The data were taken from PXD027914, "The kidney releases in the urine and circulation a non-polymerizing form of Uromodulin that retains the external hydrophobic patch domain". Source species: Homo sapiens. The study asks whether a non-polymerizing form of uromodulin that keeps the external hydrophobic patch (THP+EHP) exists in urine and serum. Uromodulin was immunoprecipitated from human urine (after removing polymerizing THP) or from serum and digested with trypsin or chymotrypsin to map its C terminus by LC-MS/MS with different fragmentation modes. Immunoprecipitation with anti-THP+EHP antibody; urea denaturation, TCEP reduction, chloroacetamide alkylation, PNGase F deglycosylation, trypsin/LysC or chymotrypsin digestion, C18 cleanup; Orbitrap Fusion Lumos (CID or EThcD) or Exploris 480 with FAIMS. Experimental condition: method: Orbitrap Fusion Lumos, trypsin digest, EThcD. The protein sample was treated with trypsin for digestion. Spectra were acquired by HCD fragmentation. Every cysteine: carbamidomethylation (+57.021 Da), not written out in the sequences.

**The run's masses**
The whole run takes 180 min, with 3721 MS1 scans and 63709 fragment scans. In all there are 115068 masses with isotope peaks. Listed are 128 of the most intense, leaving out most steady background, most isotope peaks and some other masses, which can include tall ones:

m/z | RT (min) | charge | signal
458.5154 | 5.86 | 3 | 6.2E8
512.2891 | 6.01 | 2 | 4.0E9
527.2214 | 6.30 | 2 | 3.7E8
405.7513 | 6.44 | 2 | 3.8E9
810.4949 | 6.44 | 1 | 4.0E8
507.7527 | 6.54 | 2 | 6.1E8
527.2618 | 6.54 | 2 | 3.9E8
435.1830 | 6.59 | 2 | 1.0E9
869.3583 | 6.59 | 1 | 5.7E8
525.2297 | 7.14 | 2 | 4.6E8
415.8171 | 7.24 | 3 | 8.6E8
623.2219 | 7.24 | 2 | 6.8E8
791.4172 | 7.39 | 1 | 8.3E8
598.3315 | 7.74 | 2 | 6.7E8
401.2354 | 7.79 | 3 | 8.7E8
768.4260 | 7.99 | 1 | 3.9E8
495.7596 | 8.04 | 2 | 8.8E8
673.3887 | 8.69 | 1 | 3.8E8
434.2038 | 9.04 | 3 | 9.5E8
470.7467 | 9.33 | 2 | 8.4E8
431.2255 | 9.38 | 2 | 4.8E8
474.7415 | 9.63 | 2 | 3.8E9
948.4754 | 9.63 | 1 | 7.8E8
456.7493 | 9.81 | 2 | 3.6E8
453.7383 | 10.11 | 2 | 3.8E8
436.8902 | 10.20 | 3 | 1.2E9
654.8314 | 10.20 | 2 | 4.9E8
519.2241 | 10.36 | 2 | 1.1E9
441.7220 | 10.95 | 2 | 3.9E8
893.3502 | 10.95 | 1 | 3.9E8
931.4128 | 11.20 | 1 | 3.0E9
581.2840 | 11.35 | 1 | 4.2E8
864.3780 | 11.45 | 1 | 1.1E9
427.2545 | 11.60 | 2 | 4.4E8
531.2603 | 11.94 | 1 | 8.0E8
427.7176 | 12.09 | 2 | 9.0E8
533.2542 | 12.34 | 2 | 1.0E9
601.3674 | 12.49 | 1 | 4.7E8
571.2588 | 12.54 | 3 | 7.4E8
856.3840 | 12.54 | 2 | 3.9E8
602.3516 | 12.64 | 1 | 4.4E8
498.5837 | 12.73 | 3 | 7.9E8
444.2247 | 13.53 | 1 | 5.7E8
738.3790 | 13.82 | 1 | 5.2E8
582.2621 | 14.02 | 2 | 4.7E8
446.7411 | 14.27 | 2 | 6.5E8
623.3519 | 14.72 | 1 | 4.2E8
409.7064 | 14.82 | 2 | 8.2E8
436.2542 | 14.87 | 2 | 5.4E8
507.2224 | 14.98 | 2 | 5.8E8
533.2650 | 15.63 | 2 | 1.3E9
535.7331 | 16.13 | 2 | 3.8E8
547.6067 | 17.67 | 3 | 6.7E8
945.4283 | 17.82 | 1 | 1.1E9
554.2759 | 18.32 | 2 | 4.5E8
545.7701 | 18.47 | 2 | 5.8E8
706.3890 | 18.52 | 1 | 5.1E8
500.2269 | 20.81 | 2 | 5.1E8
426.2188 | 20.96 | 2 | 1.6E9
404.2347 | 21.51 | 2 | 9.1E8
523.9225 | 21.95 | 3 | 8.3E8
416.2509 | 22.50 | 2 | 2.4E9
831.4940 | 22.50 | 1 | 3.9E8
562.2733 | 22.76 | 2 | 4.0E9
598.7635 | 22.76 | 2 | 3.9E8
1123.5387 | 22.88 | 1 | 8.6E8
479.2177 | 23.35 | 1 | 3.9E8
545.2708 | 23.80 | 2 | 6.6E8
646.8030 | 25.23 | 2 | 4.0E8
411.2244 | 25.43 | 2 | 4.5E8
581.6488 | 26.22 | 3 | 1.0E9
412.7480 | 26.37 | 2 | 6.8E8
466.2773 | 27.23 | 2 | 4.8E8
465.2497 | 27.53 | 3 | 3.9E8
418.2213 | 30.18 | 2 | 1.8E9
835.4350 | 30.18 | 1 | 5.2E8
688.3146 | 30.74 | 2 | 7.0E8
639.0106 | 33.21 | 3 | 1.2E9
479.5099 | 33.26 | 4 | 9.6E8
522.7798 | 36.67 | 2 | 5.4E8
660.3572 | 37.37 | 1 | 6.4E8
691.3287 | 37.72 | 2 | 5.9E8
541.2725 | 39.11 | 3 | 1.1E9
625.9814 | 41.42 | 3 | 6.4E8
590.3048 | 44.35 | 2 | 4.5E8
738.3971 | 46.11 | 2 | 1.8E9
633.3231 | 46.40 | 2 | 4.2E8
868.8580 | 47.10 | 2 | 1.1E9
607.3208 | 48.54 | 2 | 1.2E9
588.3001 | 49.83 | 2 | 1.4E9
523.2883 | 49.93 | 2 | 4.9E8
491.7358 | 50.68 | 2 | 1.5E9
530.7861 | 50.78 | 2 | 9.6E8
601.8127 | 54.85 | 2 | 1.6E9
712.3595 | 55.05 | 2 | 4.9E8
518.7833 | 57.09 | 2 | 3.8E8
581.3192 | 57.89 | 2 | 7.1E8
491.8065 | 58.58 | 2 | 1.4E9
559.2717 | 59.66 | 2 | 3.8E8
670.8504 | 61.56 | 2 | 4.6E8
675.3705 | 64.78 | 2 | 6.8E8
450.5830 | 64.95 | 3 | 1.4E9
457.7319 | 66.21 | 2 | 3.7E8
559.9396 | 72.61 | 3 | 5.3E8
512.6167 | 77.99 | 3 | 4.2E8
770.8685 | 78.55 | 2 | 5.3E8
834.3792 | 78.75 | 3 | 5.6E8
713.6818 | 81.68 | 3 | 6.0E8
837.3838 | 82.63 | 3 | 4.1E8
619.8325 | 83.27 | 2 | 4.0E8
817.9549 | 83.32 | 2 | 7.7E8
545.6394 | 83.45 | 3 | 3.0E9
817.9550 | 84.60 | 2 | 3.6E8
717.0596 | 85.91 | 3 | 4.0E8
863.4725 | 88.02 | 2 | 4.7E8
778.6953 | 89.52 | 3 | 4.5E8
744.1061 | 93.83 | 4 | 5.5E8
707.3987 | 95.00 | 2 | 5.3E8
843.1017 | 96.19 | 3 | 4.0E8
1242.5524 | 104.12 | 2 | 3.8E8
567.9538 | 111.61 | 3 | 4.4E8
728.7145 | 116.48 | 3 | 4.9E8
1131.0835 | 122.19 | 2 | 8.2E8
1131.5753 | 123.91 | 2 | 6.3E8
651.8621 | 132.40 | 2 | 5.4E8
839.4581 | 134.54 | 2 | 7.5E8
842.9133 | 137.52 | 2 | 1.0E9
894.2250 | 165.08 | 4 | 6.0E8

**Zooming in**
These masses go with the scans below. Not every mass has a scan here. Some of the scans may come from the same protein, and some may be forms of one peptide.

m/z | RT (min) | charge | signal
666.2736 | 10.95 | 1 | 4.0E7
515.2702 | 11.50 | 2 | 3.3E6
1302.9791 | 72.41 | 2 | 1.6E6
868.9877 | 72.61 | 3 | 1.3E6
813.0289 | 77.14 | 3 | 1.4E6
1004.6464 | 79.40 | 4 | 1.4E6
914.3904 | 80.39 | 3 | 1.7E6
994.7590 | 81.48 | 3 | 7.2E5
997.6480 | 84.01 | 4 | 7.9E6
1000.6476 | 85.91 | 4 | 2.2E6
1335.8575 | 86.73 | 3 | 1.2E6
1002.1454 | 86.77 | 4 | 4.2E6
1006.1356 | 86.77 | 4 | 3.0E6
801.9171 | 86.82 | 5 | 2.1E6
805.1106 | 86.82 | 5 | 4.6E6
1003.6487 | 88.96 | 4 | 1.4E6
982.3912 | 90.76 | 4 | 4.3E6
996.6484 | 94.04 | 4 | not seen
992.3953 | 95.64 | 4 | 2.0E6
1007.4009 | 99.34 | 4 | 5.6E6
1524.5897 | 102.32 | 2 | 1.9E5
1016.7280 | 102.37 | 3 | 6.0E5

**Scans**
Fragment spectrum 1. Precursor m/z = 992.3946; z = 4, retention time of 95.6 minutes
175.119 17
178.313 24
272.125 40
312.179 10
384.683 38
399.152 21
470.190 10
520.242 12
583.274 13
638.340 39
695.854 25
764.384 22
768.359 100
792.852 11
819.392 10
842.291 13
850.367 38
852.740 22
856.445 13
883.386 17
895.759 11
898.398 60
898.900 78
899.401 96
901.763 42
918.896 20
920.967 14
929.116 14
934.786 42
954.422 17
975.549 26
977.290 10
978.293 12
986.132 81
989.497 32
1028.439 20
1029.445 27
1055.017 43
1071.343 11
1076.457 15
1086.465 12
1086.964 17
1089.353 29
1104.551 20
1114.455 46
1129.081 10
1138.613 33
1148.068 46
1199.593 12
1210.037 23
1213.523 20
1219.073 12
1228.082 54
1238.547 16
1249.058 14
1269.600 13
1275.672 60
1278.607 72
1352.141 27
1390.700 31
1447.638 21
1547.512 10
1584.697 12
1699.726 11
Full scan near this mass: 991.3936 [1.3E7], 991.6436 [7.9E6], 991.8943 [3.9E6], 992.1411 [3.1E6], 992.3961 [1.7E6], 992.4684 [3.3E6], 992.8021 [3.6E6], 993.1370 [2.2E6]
What it could be: no peptide assigned

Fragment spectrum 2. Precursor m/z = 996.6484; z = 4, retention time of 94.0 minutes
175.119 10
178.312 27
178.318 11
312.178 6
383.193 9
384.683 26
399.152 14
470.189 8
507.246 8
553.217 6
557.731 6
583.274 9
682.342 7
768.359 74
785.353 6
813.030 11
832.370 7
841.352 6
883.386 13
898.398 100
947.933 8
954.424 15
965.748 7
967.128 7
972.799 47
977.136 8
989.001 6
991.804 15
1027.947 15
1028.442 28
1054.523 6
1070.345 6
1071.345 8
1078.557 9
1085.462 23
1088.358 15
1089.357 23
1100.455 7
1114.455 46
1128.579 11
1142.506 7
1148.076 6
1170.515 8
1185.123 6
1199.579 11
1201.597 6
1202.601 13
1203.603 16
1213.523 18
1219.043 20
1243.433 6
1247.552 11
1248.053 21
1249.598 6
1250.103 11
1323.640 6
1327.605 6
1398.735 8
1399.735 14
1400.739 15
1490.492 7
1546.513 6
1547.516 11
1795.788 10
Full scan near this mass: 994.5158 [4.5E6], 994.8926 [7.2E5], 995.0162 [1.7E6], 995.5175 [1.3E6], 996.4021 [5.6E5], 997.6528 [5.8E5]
What it could be:
#1 GDGWHCECSPGSCGPGLDCVPEGDALVCADPCQAHR (confidence 99%)
Source protein: Uromodulin (UMOD, P07911)
Fragment ions: 175.119 y1+ | 312.178 y2+ | 383.193 internal-PGLD | 384.683 y6++ | 399.152 internal-PEGD | 470.189 internal-PEGDA | 553.217 b5+ | 557.731 y9++ | 583.274 internal-PEGDAL | 768.359 y6+ | 785.353 y14++ | 813.030 y22+++ | 841.352 y15-NH3++ | 883.386 y7+ | 898.398 y16++ | 947.933 y17++ | 954.424 y8+ | 965.748 y27+++ | 1027.947 y18++ | 1028.442 y18++ isotope | 1071.345 b9-H2O+ | 1085.462 y19++ | 1089.357 b9+ | 1114.455 y9+ | 1170.515 y21++ | 1213.523 y10+ | 1219.043 y22++ | 1243.433 b11+ | 1247.552 y23++ | 1248.053 y23++ isotope | 1490.492 b13+ | 1547.516 b14+ | 1795.788 y16+

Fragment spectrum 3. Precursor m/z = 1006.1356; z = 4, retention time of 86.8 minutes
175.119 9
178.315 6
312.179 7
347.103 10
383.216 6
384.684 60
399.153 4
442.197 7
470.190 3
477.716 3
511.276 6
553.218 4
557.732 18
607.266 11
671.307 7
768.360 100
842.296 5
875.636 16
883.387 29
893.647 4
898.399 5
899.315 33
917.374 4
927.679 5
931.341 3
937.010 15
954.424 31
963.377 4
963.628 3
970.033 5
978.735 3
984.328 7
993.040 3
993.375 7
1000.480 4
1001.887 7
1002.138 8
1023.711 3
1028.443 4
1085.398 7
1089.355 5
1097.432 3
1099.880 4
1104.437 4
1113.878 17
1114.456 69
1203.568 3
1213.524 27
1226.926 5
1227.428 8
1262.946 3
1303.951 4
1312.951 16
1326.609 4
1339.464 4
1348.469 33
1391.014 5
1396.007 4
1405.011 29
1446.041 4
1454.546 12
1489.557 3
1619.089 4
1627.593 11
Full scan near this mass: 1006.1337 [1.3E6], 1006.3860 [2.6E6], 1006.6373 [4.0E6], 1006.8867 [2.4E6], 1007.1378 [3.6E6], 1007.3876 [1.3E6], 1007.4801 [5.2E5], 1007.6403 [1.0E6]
Compared with scan 2, the neutral mass is about 37.95 Da heavier. The peaks in common include that scan's y6+, y6++, y7+, y8+, y9+, y9++, y10+ and y16++. Moved by the same mass, divided by the ion's charge: that scan's y19++ to 1104.437.
What it could be:
#1 GDGWHCECSPGSCGPGLDCVPEGDALVCADPCQAHR with a calcium ion in place of two protons (+37.947 Da) (unlocalised) (confidence 90%)
Source protein: Uromodulin (UMOD, P07911)
Fragment ions: 175.119 y1+ | 312.179 y2+ | 347.103 internal-CAD | 383.216 y3+ | 384.684 y6++ | 399.153 internal-PEGD | 442.197 y7++ | 470.190 internal-PEGDA | 477.716 y8++ | 511.276 y4+ | 553.218 b5+ | 557.732 y9++ | 607.266 y10++ | 671.307 y5+ | 768.360 y6+ | 842.296 b7+ | 883.387 y7+ | 898.399 y16++ | 954.424 y8+ | 984.328 b18++ | 1001.887 p-NH3++++ | 1002.138 p-NH3++++ isotope | 1089.355 b9+ | 1097.432 y9-NH3+ | 1104.437 y19++ | 1113.878 b20++ | 1114.456 y9+ | 1213.524 y10+ | 1226.926 b22++ | 1227.428 b22++ isotope | 1303.951 b24-H2O++ | 1312.951 b24++ | 1326.609 y11+ | 1339.464 b25-H2O++ | 1348.469 b25++ | 1396.007 b26-H2O++ | 1405.011 b26++ | 1454.546 b27++ | 1627.593 b30++

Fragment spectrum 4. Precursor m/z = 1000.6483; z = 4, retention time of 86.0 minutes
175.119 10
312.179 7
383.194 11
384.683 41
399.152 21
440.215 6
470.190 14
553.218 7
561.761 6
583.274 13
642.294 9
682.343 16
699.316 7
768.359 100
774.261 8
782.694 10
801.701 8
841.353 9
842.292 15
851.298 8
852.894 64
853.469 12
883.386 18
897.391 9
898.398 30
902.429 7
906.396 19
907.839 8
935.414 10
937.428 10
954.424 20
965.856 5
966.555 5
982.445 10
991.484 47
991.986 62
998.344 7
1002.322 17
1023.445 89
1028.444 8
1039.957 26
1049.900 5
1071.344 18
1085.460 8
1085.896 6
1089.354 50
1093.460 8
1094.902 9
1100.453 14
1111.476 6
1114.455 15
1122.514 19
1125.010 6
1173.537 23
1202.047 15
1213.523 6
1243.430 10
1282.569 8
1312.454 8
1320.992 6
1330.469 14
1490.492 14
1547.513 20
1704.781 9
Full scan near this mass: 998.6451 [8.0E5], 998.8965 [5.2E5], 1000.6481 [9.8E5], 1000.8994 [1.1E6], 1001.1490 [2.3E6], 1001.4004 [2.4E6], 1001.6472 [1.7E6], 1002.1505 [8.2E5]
Compared with scan 2, the neutral mass is about 16.00 Da heavier. Shared peaks include that scan's y1+, y2+, y6+, y6++, y7+, y8+, y9+ and y10+. Shifted by that mass, divided by the ion's charge: that scan's y16++ to 906.396, y19++ to 1093.460.
What it could be:
#1 GDGWHCECSPGSCGPGLDCVP[+15.9949]EGDALVCADPCQAHR (confidence 60%)
#2 GDGWHCECSPGSCGP[+15.9949]GLDCVPEGDALVCADPCQAHR (confidence 10%)
#3 anything else (confidence 30%)
Localization is not certain.
Source protein: Uromodulin (UMOD, P07911), if the peptide is right
Fragment ions under the best match: 175.119 y1+ | 312.179 y2+ | 383.194 internal-PGLD | 384.683 y6++ | 553.218 b5+ | 642.294 internal-PGLDCV | 768.359 y6+ | 774.261 b14++ | 841.353 y15-NH3++ | 842.292 b7+ | 851.298 b16++ | 883.386 y7+ | 897.391 y16-H2O++ | 906.396 y16++ | 907.839 b17++ | 954.424 y8+ | 1002.322 b8+ | 1071.344 b9-H2O+ | 1085.896 b20-H2O++ | 1089.354 b9+ | 1093.460 y19++ | 1094.902 b20++ | 1114.455 y9+ | 1213.523 y10+ | 1243.430 b11+ | 1312.454 b12-H2O+ | 1330.469 b12+ | 1490.492 b13+ | 1547.513 b14+

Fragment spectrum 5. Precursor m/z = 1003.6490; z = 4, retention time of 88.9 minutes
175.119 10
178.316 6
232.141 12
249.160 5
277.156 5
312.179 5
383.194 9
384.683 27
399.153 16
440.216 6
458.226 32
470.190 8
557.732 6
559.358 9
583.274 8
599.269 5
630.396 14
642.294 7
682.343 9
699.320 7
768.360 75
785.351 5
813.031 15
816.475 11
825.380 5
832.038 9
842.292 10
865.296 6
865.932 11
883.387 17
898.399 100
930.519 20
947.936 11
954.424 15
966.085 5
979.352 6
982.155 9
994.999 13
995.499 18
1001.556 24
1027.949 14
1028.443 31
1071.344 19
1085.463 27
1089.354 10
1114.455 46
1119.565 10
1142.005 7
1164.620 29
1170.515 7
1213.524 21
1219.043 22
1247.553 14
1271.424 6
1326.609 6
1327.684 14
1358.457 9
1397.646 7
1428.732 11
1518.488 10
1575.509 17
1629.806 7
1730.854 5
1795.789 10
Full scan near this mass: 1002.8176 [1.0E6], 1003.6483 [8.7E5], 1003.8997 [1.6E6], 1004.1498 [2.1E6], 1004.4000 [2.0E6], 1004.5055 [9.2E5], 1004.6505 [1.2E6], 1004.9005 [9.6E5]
Compared with scan 2, the neutral mass is about 28.00 Da heavier. The peaks in common include scan 2's y16++, y17++, y18++, y19++, y21++, y22++, y22+++ and y23++. Shifted by that mass: that scan's b13+ to 1518.488, b14+ to 1575.509.
What it could be:
#1 GDGWHCECSPGS[+27.9949]CGPGLDCVPEGDALVCADPCQAHR (confidence 70%)
#2 anything else (confidence 30%)
Source protein: Uromodulin (UMOD, P07911), if the peptide is right
Fragment ions: 175.119 y1+ | 312.179 y2+ | 383.194 internal-PGLD | 384.683 y6++ | 399.153 internal-PEGD | 470.190 internal-PEGDA | 557.732 y9++ | 583.274 internal-PEGDAL | 599.269 y16+++ | 642.294 internal-PGLDCV | 699.320 y12++ | 768.360 y6+ | 785.351 y14++ | 813.031 y22+++ | 832.038 y23+++ | 842.292 b7+ | 865.296 b16++ | 883.387 y7+ | 898.399 y16++ | 947.936 y17++ | 954.424 y8+ | 979.352 b18++ | 1027.949 y18++ | 1028.443 y18++ isotope | 1071.344 b9-H2O+ | 1085.463 y19++ | 1089.354 b9+ | 1114.455 y9+ | 1142.005 y20++ | 1170.515 y21++ | 1213.524 y10+ | 1219.043 y22++ | 1247.553 y23++ | 1326.609 y11+ | 1358.457 b12+ | 1397.646 y12+ | 1518.488 b13+ | 1575.509 b14+ | 1795.789 y16+

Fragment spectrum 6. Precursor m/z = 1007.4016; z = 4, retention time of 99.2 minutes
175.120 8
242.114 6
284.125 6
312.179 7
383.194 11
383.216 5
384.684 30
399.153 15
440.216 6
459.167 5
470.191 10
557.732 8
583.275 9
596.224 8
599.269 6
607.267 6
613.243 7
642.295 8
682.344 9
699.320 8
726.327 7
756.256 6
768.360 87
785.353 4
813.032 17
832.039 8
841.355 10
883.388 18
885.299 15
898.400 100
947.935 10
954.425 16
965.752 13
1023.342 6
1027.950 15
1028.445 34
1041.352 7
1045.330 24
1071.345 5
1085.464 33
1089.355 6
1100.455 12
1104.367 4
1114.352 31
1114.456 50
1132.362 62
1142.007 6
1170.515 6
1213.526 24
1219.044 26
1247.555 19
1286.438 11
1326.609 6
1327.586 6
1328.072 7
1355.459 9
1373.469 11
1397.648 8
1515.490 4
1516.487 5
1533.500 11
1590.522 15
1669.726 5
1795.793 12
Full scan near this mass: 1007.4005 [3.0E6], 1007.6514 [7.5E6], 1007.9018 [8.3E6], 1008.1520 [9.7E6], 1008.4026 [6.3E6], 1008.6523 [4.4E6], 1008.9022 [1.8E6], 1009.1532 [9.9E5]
Against scan 2, the neutral mass is about 43.01 Da heavier. The peaks in common include scan 2's y17++, y18++, y19++, y21++, y22++, y22+++, y23++ and y27+++. Shifted by that mass: that scan's b5+ to 596.224, b9+ to 1132.362, b11+ to 1286.438, b13+ to 1533.500, b14+ to 1590.522.
What it could be:
#1 [+43.0058]-GDGWHCECSPGSCGPGLDCVPEGDALVCADPCQAHR (confidence 55%)
#2 anything else (confidence 45%)
Source protein: Uromodulin (UMOD, P07911), if the peptide is right
Fragment ions: 175.120 y1+ | 242.114 internal-SPG | 284.125 internal-PEG | 312.179 y2+ | 383.194 internal-PGLD | 383.216 y3+ | 384.684 y6++ | 399.153 internal-PEGD | 459.167 b4+ | 470.191 internal-PEGDA | 557.732 y9++ | 583.275 internal-PEGDAL | 596.224 b5+ | 599.269 y16+++ | 607.267 y10++ | 642.295 internal-PGLDCV | 699.320 y12++ | 756.256 b6+ | 768.360 y6+ | 785.353 y14++ | 813.032 y22+++ | 832.039 y23+++ | 841.355 y15-NH3++ | 883.388 y7+ | 885.299 b7+ | 898.400 y16++ | 947.935 y17++ | 954.425 y8+ | 965.752 y27+++ | 1027.950 y18++ | 1028.445 y18++ isotope | 1045.330 b8+ | 1085.464 y19++ | 1104.367 a9+ | 1114.352 b9-H2O+ | 1114.456 y9+ | 1132.362 b9+ | 1142.007 y20++ | 1170.515 y21++ | 1213.526 y10+ | 1219.044 y22++ | 1247.555 y23++ | 1286.438 b11+ | 1326.609 y11+ | 1355.459 b12-H2O+ | 1373.469 b12+ | 1397.648 y12+ | 1515.490 b13-H2O+ | 1516.487 b13-H2O+ isotope | 1533.500 b13+ | 1590.522 b14+ | 1795.793 y16+

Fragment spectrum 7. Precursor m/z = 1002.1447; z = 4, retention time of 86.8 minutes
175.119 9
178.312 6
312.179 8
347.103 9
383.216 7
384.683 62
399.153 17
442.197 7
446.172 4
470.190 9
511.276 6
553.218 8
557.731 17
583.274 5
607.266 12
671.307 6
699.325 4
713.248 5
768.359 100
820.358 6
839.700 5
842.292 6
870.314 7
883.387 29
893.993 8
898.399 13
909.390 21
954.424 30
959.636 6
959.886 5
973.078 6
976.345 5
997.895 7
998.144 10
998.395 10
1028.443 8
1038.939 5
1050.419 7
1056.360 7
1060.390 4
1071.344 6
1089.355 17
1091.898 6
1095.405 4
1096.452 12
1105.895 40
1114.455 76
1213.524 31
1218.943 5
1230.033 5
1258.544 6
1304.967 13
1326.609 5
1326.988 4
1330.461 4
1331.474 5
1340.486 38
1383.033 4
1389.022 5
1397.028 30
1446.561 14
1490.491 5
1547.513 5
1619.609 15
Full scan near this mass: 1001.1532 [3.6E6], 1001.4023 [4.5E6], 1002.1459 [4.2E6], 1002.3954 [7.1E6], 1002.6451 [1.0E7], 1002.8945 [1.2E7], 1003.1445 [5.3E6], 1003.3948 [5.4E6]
Against scan 2, the neutral mass is about 21.99 Da heavier. The peaks in common include that scan's y6+, y6++, y7+, y8+, y9+, y9++, y10+ and y16++. Shifted by that mass, divided by the ion's charge: scan 2's y19++ to 1096.452, y22++ to 1230.033, y22+++ to 820.358, y23++ to 1258.544, y27+++ to 973.078.
What it could be:
#1 GDGWHCECSPGSCGPGLDCVPEGDALVCADPCQAHR and a sodium ion in place of a proton (+21.982 Da), position not fixed by the fragments (confidence 90%)
Source protein: Uromodulin (UMOD, P07911)
Fragment ions: 175.119 y1+ | 312.179 y2+ | 347.103 internal-CAD | 383.216 y3+ | 384.683 y6++ | 399.153 internal-PEGD | 442.197 y7++ | 446.172 internal-VCAD | 470.190 internal-PEGDA | 511.276 y4+ | 553.218 b5+ | 557.731 y9++ | 583.274 internal-PEGDAL | 607.266 y10++ | 671.307 y5+ | 699.325 y12++ | 713.248 b6+ | 768.359 y6+ | 820.358 y22+++ | 842.292 b7+ | 883.387 y7+ | 898.399 y16++ | 954.424 y8+ | 973.078 y27+++ | 976.345 b18++ | 997.895 p-NH3++++ | 998.144 p-NH3++++ isotope | 998.395 p-NH3++++ 2nd isotope | 1056.360 b19++ | 1071.344 b9-H2O+ | 1089.355 b9+ | 1096.452 y19++ | 1105.895 b20++ | 1114.455 y9+ | 1213.524 y10+ | 1218.943 b22++ | 1230.033 y22++ | 1258.544 y23++ | 1304.967 b24++ | 1326.609 y11+ | 1330.461 b12+ | 1331.474 b25-H2O++ | 1340.486 b25++ | 1397.028 b26++ | 1446.561 b27++ | 1490.491 b13+ | 1547.513 b14+ | 1619.609 b30++

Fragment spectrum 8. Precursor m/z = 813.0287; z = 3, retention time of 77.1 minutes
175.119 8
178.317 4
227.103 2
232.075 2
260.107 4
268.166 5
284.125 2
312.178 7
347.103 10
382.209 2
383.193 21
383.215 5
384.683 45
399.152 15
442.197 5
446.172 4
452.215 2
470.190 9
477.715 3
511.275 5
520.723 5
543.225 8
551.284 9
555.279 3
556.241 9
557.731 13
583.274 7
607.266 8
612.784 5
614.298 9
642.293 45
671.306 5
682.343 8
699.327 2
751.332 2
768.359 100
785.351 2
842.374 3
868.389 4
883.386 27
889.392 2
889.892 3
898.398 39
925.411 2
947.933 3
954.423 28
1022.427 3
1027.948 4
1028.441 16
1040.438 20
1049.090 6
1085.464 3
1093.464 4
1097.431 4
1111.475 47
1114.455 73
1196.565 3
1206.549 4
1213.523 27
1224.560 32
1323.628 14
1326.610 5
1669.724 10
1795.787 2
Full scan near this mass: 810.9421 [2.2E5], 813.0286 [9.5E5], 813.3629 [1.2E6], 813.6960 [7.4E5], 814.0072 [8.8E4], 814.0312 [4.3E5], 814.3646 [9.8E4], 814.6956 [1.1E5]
Compared with scan 2, this peptide measures about 1546.50 Da lighter. Shared peaks include that scan's y9++, y10+, y14++, y16+, y16++, y17++, y18++ and y19++.
What it could be:
#1 PGLDCVPEGDALVCADPCQAHR (confidence 99%)
Source protein: Uromodulin (UMOD, P07911)
Fragment ions: 175.119 y1+ | 227.103 internal-PE | 232.075 internal-CA | 260.107 internal-CV | 268.166 b3+ | 284.125 internal-PEG | 312.178 y2+ | 347.103 internal-CAD | 383.193 b4+ | 383.215 y3+ | 384.683 y6++ | 399.152 internal-PEGD | 442.197 y7++ | 446.172 internal-GLDC | 470.190 internal-PEGDA | 477.715 y8++ | 511.275 y4+ | 543.225 b5+ | 557.731 y9++ | 583.274 internal-PEGDAL | 607.266 y10++ | 614.298 a6+ | 642.293 b6+ | 671.306 y5+ | 699.327 y12++ | 751.332 y6-NH3+ | 768.359 y6+ | 785.351 y14++ | 868.389 b8+ | 883.386 y7+ | 889.392 y16-H2O++ | 889.892 y16-NH3++ | 898.398 y16++ | 925.411 b9+ | 947.933 y17++ | 954.423 y8+ | 1022.427 b10-H2O+ | 1027.948 y18++ | 1040.438 b10+ | 1085.464 y19++ | 1093.464 b11-H2O+ | 1097.431 y9-NH3+ | 1111.475 b11+ | 1114.455 y9+ | 1196.565 a12+ | 1206.549 b12-H2O+ | 1213.523 y10+ | 1224.560 b12+ | 1323.628 b13+ | 1326.610 y11+ | 1669.724 b16+ | 1795.787 y16+

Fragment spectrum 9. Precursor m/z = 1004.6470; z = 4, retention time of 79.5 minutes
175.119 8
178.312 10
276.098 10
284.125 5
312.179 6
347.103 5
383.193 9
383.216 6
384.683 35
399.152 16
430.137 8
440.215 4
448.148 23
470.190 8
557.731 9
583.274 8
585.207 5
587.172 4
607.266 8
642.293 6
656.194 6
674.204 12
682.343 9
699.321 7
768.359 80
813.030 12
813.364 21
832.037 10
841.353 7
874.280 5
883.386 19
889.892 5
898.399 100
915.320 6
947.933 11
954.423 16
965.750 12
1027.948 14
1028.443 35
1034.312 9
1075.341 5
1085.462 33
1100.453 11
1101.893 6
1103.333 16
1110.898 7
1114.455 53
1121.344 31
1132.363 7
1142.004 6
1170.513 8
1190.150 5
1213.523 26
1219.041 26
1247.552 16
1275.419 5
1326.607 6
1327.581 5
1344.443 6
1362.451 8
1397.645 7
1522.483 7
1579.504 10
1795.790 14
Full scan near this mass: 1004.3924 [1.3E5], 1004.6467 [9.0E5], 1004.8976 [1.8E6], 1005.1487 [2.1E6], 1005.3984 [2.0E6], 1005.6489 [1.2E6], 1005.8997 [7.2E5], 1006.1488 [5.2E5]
Compared with scan 2, this peptide measures about 31.99 Da heavier. Recurring here: that scan's y17++, y18++, y19++, y21++, y22++, y22+++, y23++ and y27+++. Moved by the same mass: scan 2's b5+ to 585.207, b9+ to 1121.344, b11+ to 1275.419, b13+ to 1522.483, b14+ to 1579.504.
What it could be:
#1 GDGW[+31.9898]HCECSPGSCGPGLDCVPEGDALVCADPCQAHR (confidence 85%)
#2 anything else (confidence 15%)
Source protein: Uromodulin (UMOD, P07911)
Fragment ions: 175.119 y1+ | 276.098 internal-GW[+31.9898] | 284.125 internal-PEG | 312.179 y2+ | 347.103 internal-CAD | 383.193 internal-PGLD | 383.216 y3+ | 384.683 y6++ | 399.152 internal-PEGD | 430.137 b4-H2O+ | 448.148 b4+ | 470.190 internal-PEGDA | 557.731 y9++ | 583.274 internal-PEGDAL | 585.207 b5+ | 587.172 internal-HCEC | 607.266 y10++ | 642.293 internal-PGLDCV | 699.321 y12++ | 768.359 y6+ | 813.030 y22+++ | 813.364 y22+++ isotope | 832.037 y23+++ | 841.353 y15-NH3++ | 874.280 b7+ | 883.386 y7+ | 889.892 y16-NH3++ | 898.399 y16++ | 947.933 y17++ | 954.423 y8+ | 965.750 y27+++ | 1027.948 y18++ | 1034.312 b8+ | 1085.462 y19++ | 1101.893 b20-H2O++ | 1103.333 b9-H2O+ | 1110.898 b20++ | 1114.455 y9+ | 1121.344 b9+ | 1142.004 y20++ | 1170.513 y21++ | 1190.150 y32+++ | 1213.523 y10+ | 1219.041 y22++ | 1247.552 y23++ | 1275.419 b11+ | 1326.607 y11+ | 1344.443 b12-H2O+ | 1362.451 b12+ | 1397.645 y12+ | 1522.483 b13+ | 1579.504 b14+ | 1795.790 y16+

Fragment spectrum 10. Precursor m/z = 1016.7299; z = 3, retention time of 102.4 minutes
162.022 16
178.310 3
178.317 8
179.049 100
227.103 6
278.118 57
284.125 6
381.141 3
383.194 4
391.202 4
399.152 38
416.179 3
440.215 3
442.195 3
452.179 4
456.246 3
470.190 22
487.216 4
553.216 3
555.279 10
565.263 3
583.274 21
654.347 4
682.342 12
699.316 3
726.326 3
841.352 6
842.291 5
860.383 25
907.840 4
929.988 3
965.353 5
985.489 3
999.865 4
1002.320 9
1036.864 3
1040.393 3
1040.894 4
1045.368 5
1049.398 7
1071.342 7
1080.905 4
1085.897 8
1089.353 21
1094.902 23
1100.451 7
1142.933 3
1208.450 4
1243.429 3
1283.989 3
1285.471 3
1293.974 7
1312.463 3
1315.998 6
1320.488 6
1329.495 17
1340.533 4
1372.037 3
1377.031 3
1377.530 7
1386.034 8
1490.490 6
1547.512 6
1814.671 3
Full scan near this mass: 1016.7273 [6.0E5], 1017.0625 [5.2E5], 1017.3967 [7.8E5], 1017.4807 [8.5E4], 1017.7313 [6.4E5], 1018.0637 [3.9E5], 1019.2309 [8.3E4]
Against scan 2, the neutral mass is about 935.40 Da lighter. Recurring here: scan 2's b5+, b9+, b11+, b13+ and b14+. Shifted by that mass: scan 2's y16+ to 860.383 (y8+ here).
What it could be:
#1 GDGWHCECSPGSCGPGLDCVPEGDALVC (confidence 99%)
Source protein: Uromodulin (UMOD, P07911)
Fragment ions: 179.049 y1+ | 227.103 internal-PE | 278.118 y2+ | 284.125 internal-PEG | 383.194 internal-PGLD | 391.202 y3+ | 399.152 internal-PEGD | 470.190 internal-PEGDA | 553.216 b5+ | 583.274 internal-PEGDAL | 842.291 b7+ | 860.383 y8+ | 907.840 b17++ | 965.353 b18++ | 1002.320 b8+ | 1045.368 b19++ | 1071.342 b9-H2O+ | 1085.897 b20-H2O++ | 1089.353 b9+ | 1094.902 b20++ | 1243.429 b11+ | 1293.974 b24++ | 1320.488 b25-H2O++ | 1329.495 b25++ | 1377.031 b26-H2O++ | 1377.530 b26-H2O++ isotope | 1386.034 b26++ | 1490.490 b13+ | 1547.512 b14+ | 1814.671 b17+

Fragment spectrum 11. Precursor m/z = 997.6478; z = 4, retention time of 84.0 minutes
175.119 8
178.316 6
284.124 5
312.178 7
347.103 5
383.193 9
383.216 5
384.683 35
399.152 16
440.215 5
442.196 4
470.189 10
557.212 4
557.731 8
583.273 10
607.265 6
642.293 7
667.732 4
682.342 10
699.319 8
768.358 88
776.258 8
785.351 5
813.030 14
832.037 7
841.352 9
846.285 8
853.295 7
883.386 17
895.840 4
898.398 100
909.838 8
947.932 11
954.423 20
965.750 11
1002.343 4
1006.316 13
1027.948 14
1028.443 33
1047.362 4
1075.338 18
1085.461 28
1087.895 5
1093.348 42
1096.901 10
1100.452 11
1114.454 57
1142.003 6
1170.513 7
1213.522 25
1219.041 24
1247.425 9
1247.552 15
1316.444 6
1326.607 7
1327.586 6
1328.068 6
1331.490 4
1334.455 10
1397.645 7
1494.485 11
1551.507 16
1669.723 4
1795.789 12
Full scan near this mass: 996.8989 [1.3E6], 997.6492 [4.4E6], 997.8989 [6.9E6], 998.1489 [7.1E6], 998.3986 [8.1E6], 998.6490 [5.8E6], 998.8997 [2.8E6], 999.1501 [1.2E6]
Against scan 2, this peptide measures about 4.00 Da heavier. Shared peaks include that scan's y17++, y18++, y19++, y21++, y22++, y22+++, y23++ and y27+++. Moved by the same mass: scan 2's b5+ to 557.212, b9+ to 1093.348, b11+ to 1247.425, b13+ to 1494.485, b14+ to 1551.507.
What it could be:
#1 GDGW[+3.9949]HCECSPGSCGPGLDCVPEGDALVCADPCQAHR (confidence 85%)
#2 anything else (confidence 15%)
Source protein: Uromodulin (UMOD, P07911)
Fragment ions: 175.119 y1+ | 284.124 internal-PEG | 312.178 y2+ | 347.103 internal-CAD | 383.193 internal-PGLD | 383.216 y3+ | 384.683 y6++ | 399.152 internal-PEGD | 442.196 y7++ | 470.189 internal-PEGDA | 557.212 b5+ | 557.731 y9++ | 583.273 internal-PEGDAL | 607.265 y10++ | 642.293 internal-PGLDCV | 667.732 b12++ | 699.319 y12++ | 768.358 y6+ | 776.258 b14++ | 785.351 y14++ | 813.030 y22+++ | 832.037 y23+++ | 841.352 y15-NH3++ | 846.285 b7+ | 853.295 b16++ | 883.386 y7+ | 898.398 y16++ | 909.838 b17++ | 947.932 y17++ | 954.423 y8+ | 965.750 y27+++ | 1006.316 b8+ | 1027.948 y18++ | 1028.443 y18++ isotope | 1047.362 b19++ | 1075.338 b9-H2O+ | 1085.461 y19++ | 1087.895 b20-H2O++ | 1093.348 b9+ | 1096.901 b20++ | 1114.454 y9+ | 1142.003 y20++ | 1170.513 y21++ | 1213.522 y10+ | 1219.041 y22++ | 1247.425 b11+ | 1247.552 y23++ | 1316.444 b12-H2O+ | 1326.607 y11+ | 1331.490 b25++ | 1334.455 b12+ | 1397.645 y12+ | 1494.485 b13+ | 1551.507 b14+ | 1795.789 y16+

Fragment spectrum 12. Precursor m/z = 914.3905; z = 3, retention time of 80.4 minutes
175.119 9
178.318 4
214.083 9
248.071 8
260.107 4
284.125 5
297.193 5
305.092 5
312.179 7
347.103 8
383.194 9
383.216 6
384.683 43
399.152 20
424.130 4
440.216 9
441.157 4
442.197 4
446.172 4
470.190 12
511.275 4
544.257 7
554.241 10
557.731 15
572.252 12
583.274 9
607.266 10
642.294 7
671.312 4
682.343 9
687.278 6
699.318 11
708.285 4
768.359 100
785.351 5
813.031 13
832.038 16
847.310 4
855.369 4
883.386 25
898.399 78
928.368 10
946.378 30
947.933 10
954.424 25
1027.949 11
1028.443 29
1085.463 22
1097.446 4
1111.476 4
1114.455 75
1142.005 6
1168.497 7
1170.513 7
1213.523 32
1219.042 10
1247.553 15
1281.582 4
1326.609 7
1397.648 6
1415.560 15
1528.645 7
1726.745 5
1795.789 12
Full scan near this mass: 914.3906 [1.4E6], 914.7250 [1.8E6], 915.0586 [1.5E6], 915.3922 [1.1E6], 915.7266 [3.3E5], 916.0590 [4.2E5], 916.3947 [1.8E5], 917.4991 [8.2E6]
Relative to scan 8, the neutral mass is about 304.09 Da heavier. Shared peaks include scan 8's y10++, y11+, y14++, y16+, y16++, y17++, y18++ and y19++. Shifted by that mass: that scan's b3+ to 572.252 (b6+ here), b4+ to 687.278 (b7+ here), b5+ to 847.310 (b8+ here), b6+ to 946.378 (b9+ here), b11+ to 1415.560 (b14+ here).
What it could be:
#1 SCGPGLDCVPEGDALVCADPCQAHR (confidence 99%)
Source protein: Uromodulin (UMOD, P07911)
Fragment ions: 175.119 y1+ | 248.071 b2+ | 260.107 internal-CV | 284.125 internal-PEG | 305.092 b3+ | 312.179 y2+ | 347.103 internal-CAD | 383.194 internal-PGLD | 383.216 y3+ | 384.683 y6++ | 399.152 internal-PEGD | 441.157 b5-H2O+ | 442.197 y7++ | 446.172 internal-GLDC | 470.190 internal-PEGDA | 511.275 y4+ | 544.257 a6+ | 554.241 b6-H2O+ | 557.731 y9++ | 572.252 b6+ | 583.274 internal-PEGDAL | 607.266 y10++ | 642.294 internal-PGLDCV | 671.312 y5+ | 687.278 b7+ | 768.359 y6+ | 785.351 y14++ | 813.031 y22+++ | 832.038 y23+++ | 847.310 b8+ | 883.386 y7+ | 898.399 y16++ | 928.368 b9-H2O+ | 946.378 b9+ | 947.933 y17++ | 954.424 y8+ | 1027.949 y18++ | 1085.463 y19++ | 1114.455 y9+ | 1142.005 y20++ | 1170.513 y21++ | 1213.523 y10+ | 1219.042 y22++ | 1247.553 y23++ | 1326.609 y11+ | 1397.648 y12+ | 1415.560 b14+ | 1528.645 b15+ | 1795.789 y16+

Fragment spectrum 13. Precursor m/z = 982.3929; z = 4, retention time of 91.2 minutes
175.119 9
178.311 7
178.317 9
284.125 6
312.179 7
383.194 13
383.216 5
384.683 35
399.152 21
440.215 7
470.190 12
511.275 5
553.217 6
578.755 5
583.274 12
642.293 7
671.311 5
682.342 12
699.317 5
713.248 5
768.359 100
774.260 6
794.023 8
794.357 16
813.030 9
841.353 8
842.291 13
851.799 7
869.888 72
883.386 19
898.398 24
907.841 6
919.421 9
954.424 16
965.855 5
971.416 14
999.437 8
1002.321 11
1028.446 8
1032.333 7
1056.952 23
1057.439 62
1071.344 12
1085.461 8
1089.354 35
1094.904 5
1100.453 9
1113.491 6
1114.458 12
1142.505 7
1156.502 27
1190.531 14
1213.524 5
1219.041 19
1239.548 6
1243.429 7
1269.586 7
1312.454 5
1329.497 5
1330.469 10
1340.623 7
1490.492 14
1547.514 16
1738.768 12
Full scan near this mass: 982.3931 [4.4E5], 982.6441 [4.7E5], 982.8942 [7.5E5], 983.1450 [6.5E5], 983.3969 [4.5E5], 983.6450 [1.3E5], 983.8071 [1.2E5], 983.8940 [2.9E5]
Compared with scan 2, this peptide measures about 57.02 Da lighter. Shared peaks include scan 2's y7+, y8+, y9+, y10+, y16++, y19++, y22++ and y22+++. Moved by the same mass: scan 2's b9+ to 1032.333 (b8+ here), b14+ to 1490.492 (b13+ here).
What it could be:
#1 DGWHCECSPGSCGPGLDCVPEGDALVCADPCQAHR (confidence 80%)
#2 DGWHCECSGPSCGPGLDCVPEGDALVCADPCQAHR (confidence 5%)
#3 anything else (confidence 15%)
The peaks leave doubt about the order of one residue pair.
Source protein: Uromodulin (UMOD, P07911), if the peptide is right
Fragment ions under the best match: 175.119 y1+ | 284.125 internal-PEG | 312.179 y2+ | 383.194 internal-PGLD | 383.216 y3+ | 384.683 y6++ | 399.152 internal-PEGD | 470.190 internal-PEGDA | 511.275 y4+ | 583.274 internal-PEGDAL | 642.293 internal-PGLDCV | 671.311 y5+ | 768.359 y6+ | 813.030 y22+++ | 841.353 y15-NH3++ | 883.386 y7+ | 898.398 y16++ | 954.424 y8+ | 1032.333 b8+ | 1085.461 y19++ | 1114.458 y9+ | 1213.524 y10+ | 1219.041 y22++ | 1490.492 b13+

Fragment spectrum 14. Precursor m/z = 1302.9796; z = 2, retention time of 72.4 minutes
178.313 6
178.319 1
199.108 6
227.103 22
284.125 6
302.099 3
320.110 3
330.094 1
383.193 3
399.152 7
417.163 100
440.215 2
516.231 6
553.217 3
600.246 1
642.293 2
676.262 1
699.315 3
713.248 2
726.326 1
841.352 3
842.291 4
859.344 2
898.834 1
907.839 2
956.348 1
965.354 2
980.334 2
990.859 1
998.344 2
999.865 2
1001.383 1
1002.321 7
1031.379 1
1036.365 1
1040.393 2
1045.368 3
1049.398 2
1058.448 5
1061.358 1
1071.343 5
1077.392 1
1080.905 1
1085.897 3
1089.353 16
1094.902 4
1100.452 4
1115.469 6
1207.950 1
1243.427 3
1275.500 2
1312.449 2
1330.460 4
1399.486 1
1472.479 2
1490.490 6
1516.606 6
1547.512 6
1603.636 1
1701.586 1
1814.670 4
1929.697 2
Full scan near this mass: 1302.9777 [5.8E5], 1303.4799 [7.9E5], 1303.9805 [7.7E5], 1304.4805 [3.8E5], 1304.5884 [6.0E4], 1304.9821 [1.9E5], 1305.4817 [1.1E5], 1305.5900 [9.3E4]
Relative to scan 10, the neutral mass is about 443.22 Da lighter. Shared peaks include that scan's b11+, b13+, b14+, b17+, b17++, b18++, b19++ and b20++. Moved by the same mass: scan 10's y8+ to 417.163 (y4+ here).
What it could be:
#1 GDGWHCECSPGSCGPGLDCVPEGD (confidence 99%)
Source protein: Uromodulin (UMOD, P07911)
Fragment ions: 199.108 internal-PE-CO | 227.103 internal-PE | 284.125 internal-PEG | 302.099 y3-H2O+ | 320.110 y3+ | 383.193 internal-PGLD | 399.152 y4-H2O+ | 417.163 y4+ | 516.231 y5+ | 553.217 b5+ | 642.293 internal-PGLDCV | 676.262 y6+ | 713.248 b6+ | 842.291 b7+ | 898.834 b17-H2O++ | 907.839 b17++ | 956.348 b18-H2O++ | 965.354 b18++ | 1002.321 b8+ | 1036.365 b19-H2O++ | 1045.368 b19++ | 1058.448 y10+ | 1061.358 a9+ | 1071.343 b9-H2O+ | 1085.897 b20-H2O++ | 1089.353 b9+ | 1094.902 b20++ | 1115.469 y11+ | 1207.950 b22++ | 1243.427 b11+ | 1275.500 y12+ | 1312.449 b12-H2O+ | 1330.460 b12+ | 1472.479 b13-H2O+ | 1490.490 b13+ | 1516.606 y15+ | 1547.512 b14+ | 1603.636 y16+ | 1701.586 b16+ | 1814.670 b17+ | 1929.697 b18+

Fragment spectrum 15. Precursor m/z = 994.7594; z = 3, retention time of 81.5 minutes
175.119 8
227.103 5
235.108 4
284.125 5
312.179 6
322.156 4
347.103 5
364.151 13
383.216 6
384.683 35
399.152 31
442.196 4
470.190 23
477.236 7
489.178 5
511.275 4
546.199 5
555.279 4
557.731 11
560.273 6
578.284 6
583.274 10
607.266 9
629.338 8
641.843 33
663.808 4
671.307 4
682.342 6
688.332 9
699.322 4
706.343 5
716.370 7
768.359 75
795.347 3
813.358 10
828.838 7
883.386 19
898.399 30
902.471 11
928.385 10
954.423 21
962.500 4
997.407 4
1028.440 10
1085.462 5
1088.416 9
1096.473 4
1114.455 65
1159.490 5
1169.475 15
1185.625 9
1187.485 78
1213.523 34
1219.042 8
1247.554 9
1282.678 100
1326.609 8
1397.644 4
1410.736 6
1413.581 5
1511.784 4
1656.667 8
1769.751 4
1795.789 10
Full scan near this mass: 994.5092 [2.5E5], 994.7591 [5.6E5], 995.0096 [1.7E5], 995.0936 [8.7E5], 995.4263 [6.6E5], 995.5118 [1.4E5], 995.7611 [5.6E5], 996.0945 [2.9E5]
Compared with scan 12, this peptide measures about 241.11 Da heavier. Shared peaks include scan 12's y10++, y11+, y12+, y16+, y16++, y19++, y22++ and y23++. Shifted by that mass: that scan's b2+ to 489.178 (b5+ here), b3+ to 546.199 (b6+ here), b6+ to 813.358 (b9+ here), b7+ to 928.385 (b10+ here), b8+ to 1088.416 (b11+ here).
What it could be:
#1 SPGSCGPGLDCVPEGDALVCADPCQAHR (confidence 98%)
Source protein: Uromodulin (UMOD, P07911)
Fragment ions: 175.119 y1+ | 227.103 internal-PE | 284.125 internal-PEG | 312.179 y2+ | 347.103 internal-CAD | 383.216 y3+ | 384.683 y6++ | 399.152 internal-PEGD | 442.196 y7++ | 470.190 internal-PEGDA | 489.178 b5+ | 511.275 y4+ | 546.199 b6+ | 557.731 y9++ | 583.274 internal-PEGDAL | 607.266 y10++ | 663.808 y11++ | 671.307 y5+ | 699.322 y12++ | 768.359 y6+ | 795.347 b9-H2O+ | 813.358 b9+ | 883.386 y7+ | 898.399 y16++ | 928.385 b10+ | 954.423 y8+ | 1085.462 y19++ | 1088.416 b11+ | 1114.455 y9+ | 1159.490 a12+ | 1169.475 b12-H2O+ | 1187.485 b12+ | 1213.523 y10+ | 1219.042 y22++ | 1247.554 y23++ | 1326.609 y11+ | 1397.644 y12+ | 1413.581 b14+ | 1656.667 b17+ | 1769.751 b18+ | 1795.789 y16+

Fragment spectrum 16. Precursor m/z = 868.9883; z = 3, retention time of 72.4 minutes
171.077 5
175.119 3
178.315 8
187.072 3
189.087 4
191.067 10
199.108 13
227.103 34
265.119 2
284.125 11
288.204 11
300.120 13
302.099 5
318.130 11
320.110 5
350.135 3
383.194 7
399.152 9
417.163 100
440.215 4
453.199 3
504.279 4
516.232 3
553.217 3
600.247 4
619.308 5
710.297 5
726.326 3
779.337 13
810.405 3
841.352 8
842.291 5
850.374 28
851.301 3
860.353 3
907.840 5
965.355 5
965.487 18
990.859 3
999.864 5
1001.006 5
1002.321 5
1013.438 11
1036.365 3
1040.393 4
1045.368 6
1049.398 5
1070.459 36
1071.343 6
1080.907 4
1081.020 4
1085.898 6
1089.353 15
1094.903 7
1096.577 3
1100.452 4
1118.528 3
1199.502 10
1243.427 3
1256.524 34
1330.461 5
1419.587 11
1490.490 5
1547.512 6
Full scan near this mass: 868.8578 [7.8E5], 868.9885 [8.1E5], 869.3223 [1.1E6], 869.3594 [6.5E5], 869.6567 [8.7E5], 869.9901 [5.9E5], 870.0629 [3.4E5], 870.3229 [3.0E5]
Same neutral mass as scan 14, in a different charge state and at about the same time. Recurring here: scan 14's b14+, b17++, b18++, b19++, b20++, y3+, y4+ and y5+.
What it could be:
#1 GDGWHCECSPGSCGPGLDCVPEGD (confidence 99%)
Source protein: Uromodulin (UMOD, P07911)
Fragment ions: 191.067 y2+ | 284.125 internal-PEG | 302.099 y3-H2O+ | 320.110 y3+ | 383.194 internal-PGLD | 399.152 y4-H2O+ | 417.163 y4+ | 516.232 y5+ | 553.217 b5+ | 842.291 b7+ | 851.301 b16++ | 907.840 b17++ | 965.355 b18++ | 1002.321 b8+ | 1036.365 b19-H2O++ | 1045.368 b19++ | 1071.343 b9-H2O+ | 1085.898 b20-H2O++ | 1089.353 b9+ | 1094.903 b20++ | 1243.427 b11+ | 1330.461 b12+ | 1490.490 b13+ | 1547.512 b14+

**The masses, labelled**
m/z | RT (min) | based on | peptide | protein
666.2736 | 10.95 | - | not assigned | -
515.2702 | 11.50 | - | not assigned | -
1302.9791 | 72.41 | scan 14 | GDGWHCECSPGSCGPGLDCVPEGD | UMOD
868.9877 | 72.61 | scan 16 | GDGWHCECSPGSCGPGLDCVPEGD | UMOD
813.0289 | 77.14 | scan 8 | PGLDCVPEGDALVCADPCQAHR | UMOD
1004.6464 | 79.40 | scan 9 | GDGW[+31.9898]HCECSPGSCGPGLDCVPEGDALVCADPCQAHR | UMOD
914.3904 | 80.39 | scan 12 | SCGPGLDCVPEGDALVCADPCQAHR | UMOD
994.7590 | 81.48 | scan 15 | SPGSCGPGLDCVPEGDALVCADPCQAHR | UMOD
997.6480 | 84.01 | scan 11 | GDGW[+3.9949]HCECSPGSCGPGLDCVPEGDALVCADPCQAHR | UMOD
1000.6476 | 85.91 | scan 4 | GDGWHCECSPGSCGPGLDCVP[+15.9949]EGDALVCADPCQAHR (uncertain) | UMOD, if the peptide is right
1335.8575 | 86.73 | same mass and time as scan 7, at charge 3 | GDGWHCECSPGSCGPGLDCVPEGDALVCADPCQAHR plus a sodium ion in place of a proton (+21.982 Da), site not determined | UMOD
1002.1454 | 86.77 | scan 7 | GDGWHCECSPGSCGPGLDCVPEGDALVCADPCQAHR + a sodium ion in place of a proton (+21.982 Da) (site open) | UMOD
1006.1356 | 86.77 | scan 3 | GDGWHCECSPGSCGPGLDCVPEGDALVCADPCQAHR with a calcium ion in place of two protons (+37.947 Da); the site is not settled | UMOD
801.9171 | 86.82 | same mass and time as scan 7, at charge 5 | GDGWHCECSPGSCGPGLDCVPEGDALVCADPCQAHR with a sodium ion in place of a proton (+21.982 Da); the site is not settled | UMOD
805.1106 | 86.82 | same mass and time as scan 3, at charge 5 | GDGWHCECSPGSCGPGLDCVPEGDALVCADPCQAHR with a calcium ion in place of two protons (+37.947 Da) (unlocalised) | UMOD
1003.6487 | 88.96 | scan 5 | GDGWHCECSPGS[+27.9949]CGPGLDCVPEGDALVCADPCQAHR (uncertain) | UMOD, if the peptide is right
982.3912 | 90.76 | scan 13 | DGWHCECSPGSCGPGLDCVPEGDALVCADPCQAHR (uncertain) | UMOD, if the peptide is right
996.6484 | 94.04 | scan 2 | GDGWHCECSPGSCGPGLDCVPEGDALVCADPCQAHR | UMOD
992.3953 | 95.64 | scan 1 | not assigned | -
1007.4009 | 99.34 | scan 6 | [+43.0058]-GDGWHCECSPGSCGPGLDCVPEGDALVCADPCQAHR (uncertain) | UMOD, if the peptide is right
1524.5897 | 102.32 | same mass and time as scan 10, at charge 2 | GDGWHCECSPGSCGPGLDCVPEGDALVC | UMOD
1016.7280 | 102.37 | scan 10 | GDGWHCECSPGSCGPGLDCVPEGDALVC | UMOD

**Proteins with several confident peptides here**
- Scans 2, 3, 7, 8, 9, 10, 11, 12, 14, 15 and 16: 6 peptides of Uromodulin (UMOD, P07911). These scans cover residues 143-178 of its 640 residues. Scans 4, 5, 6 and 13 may belong here too.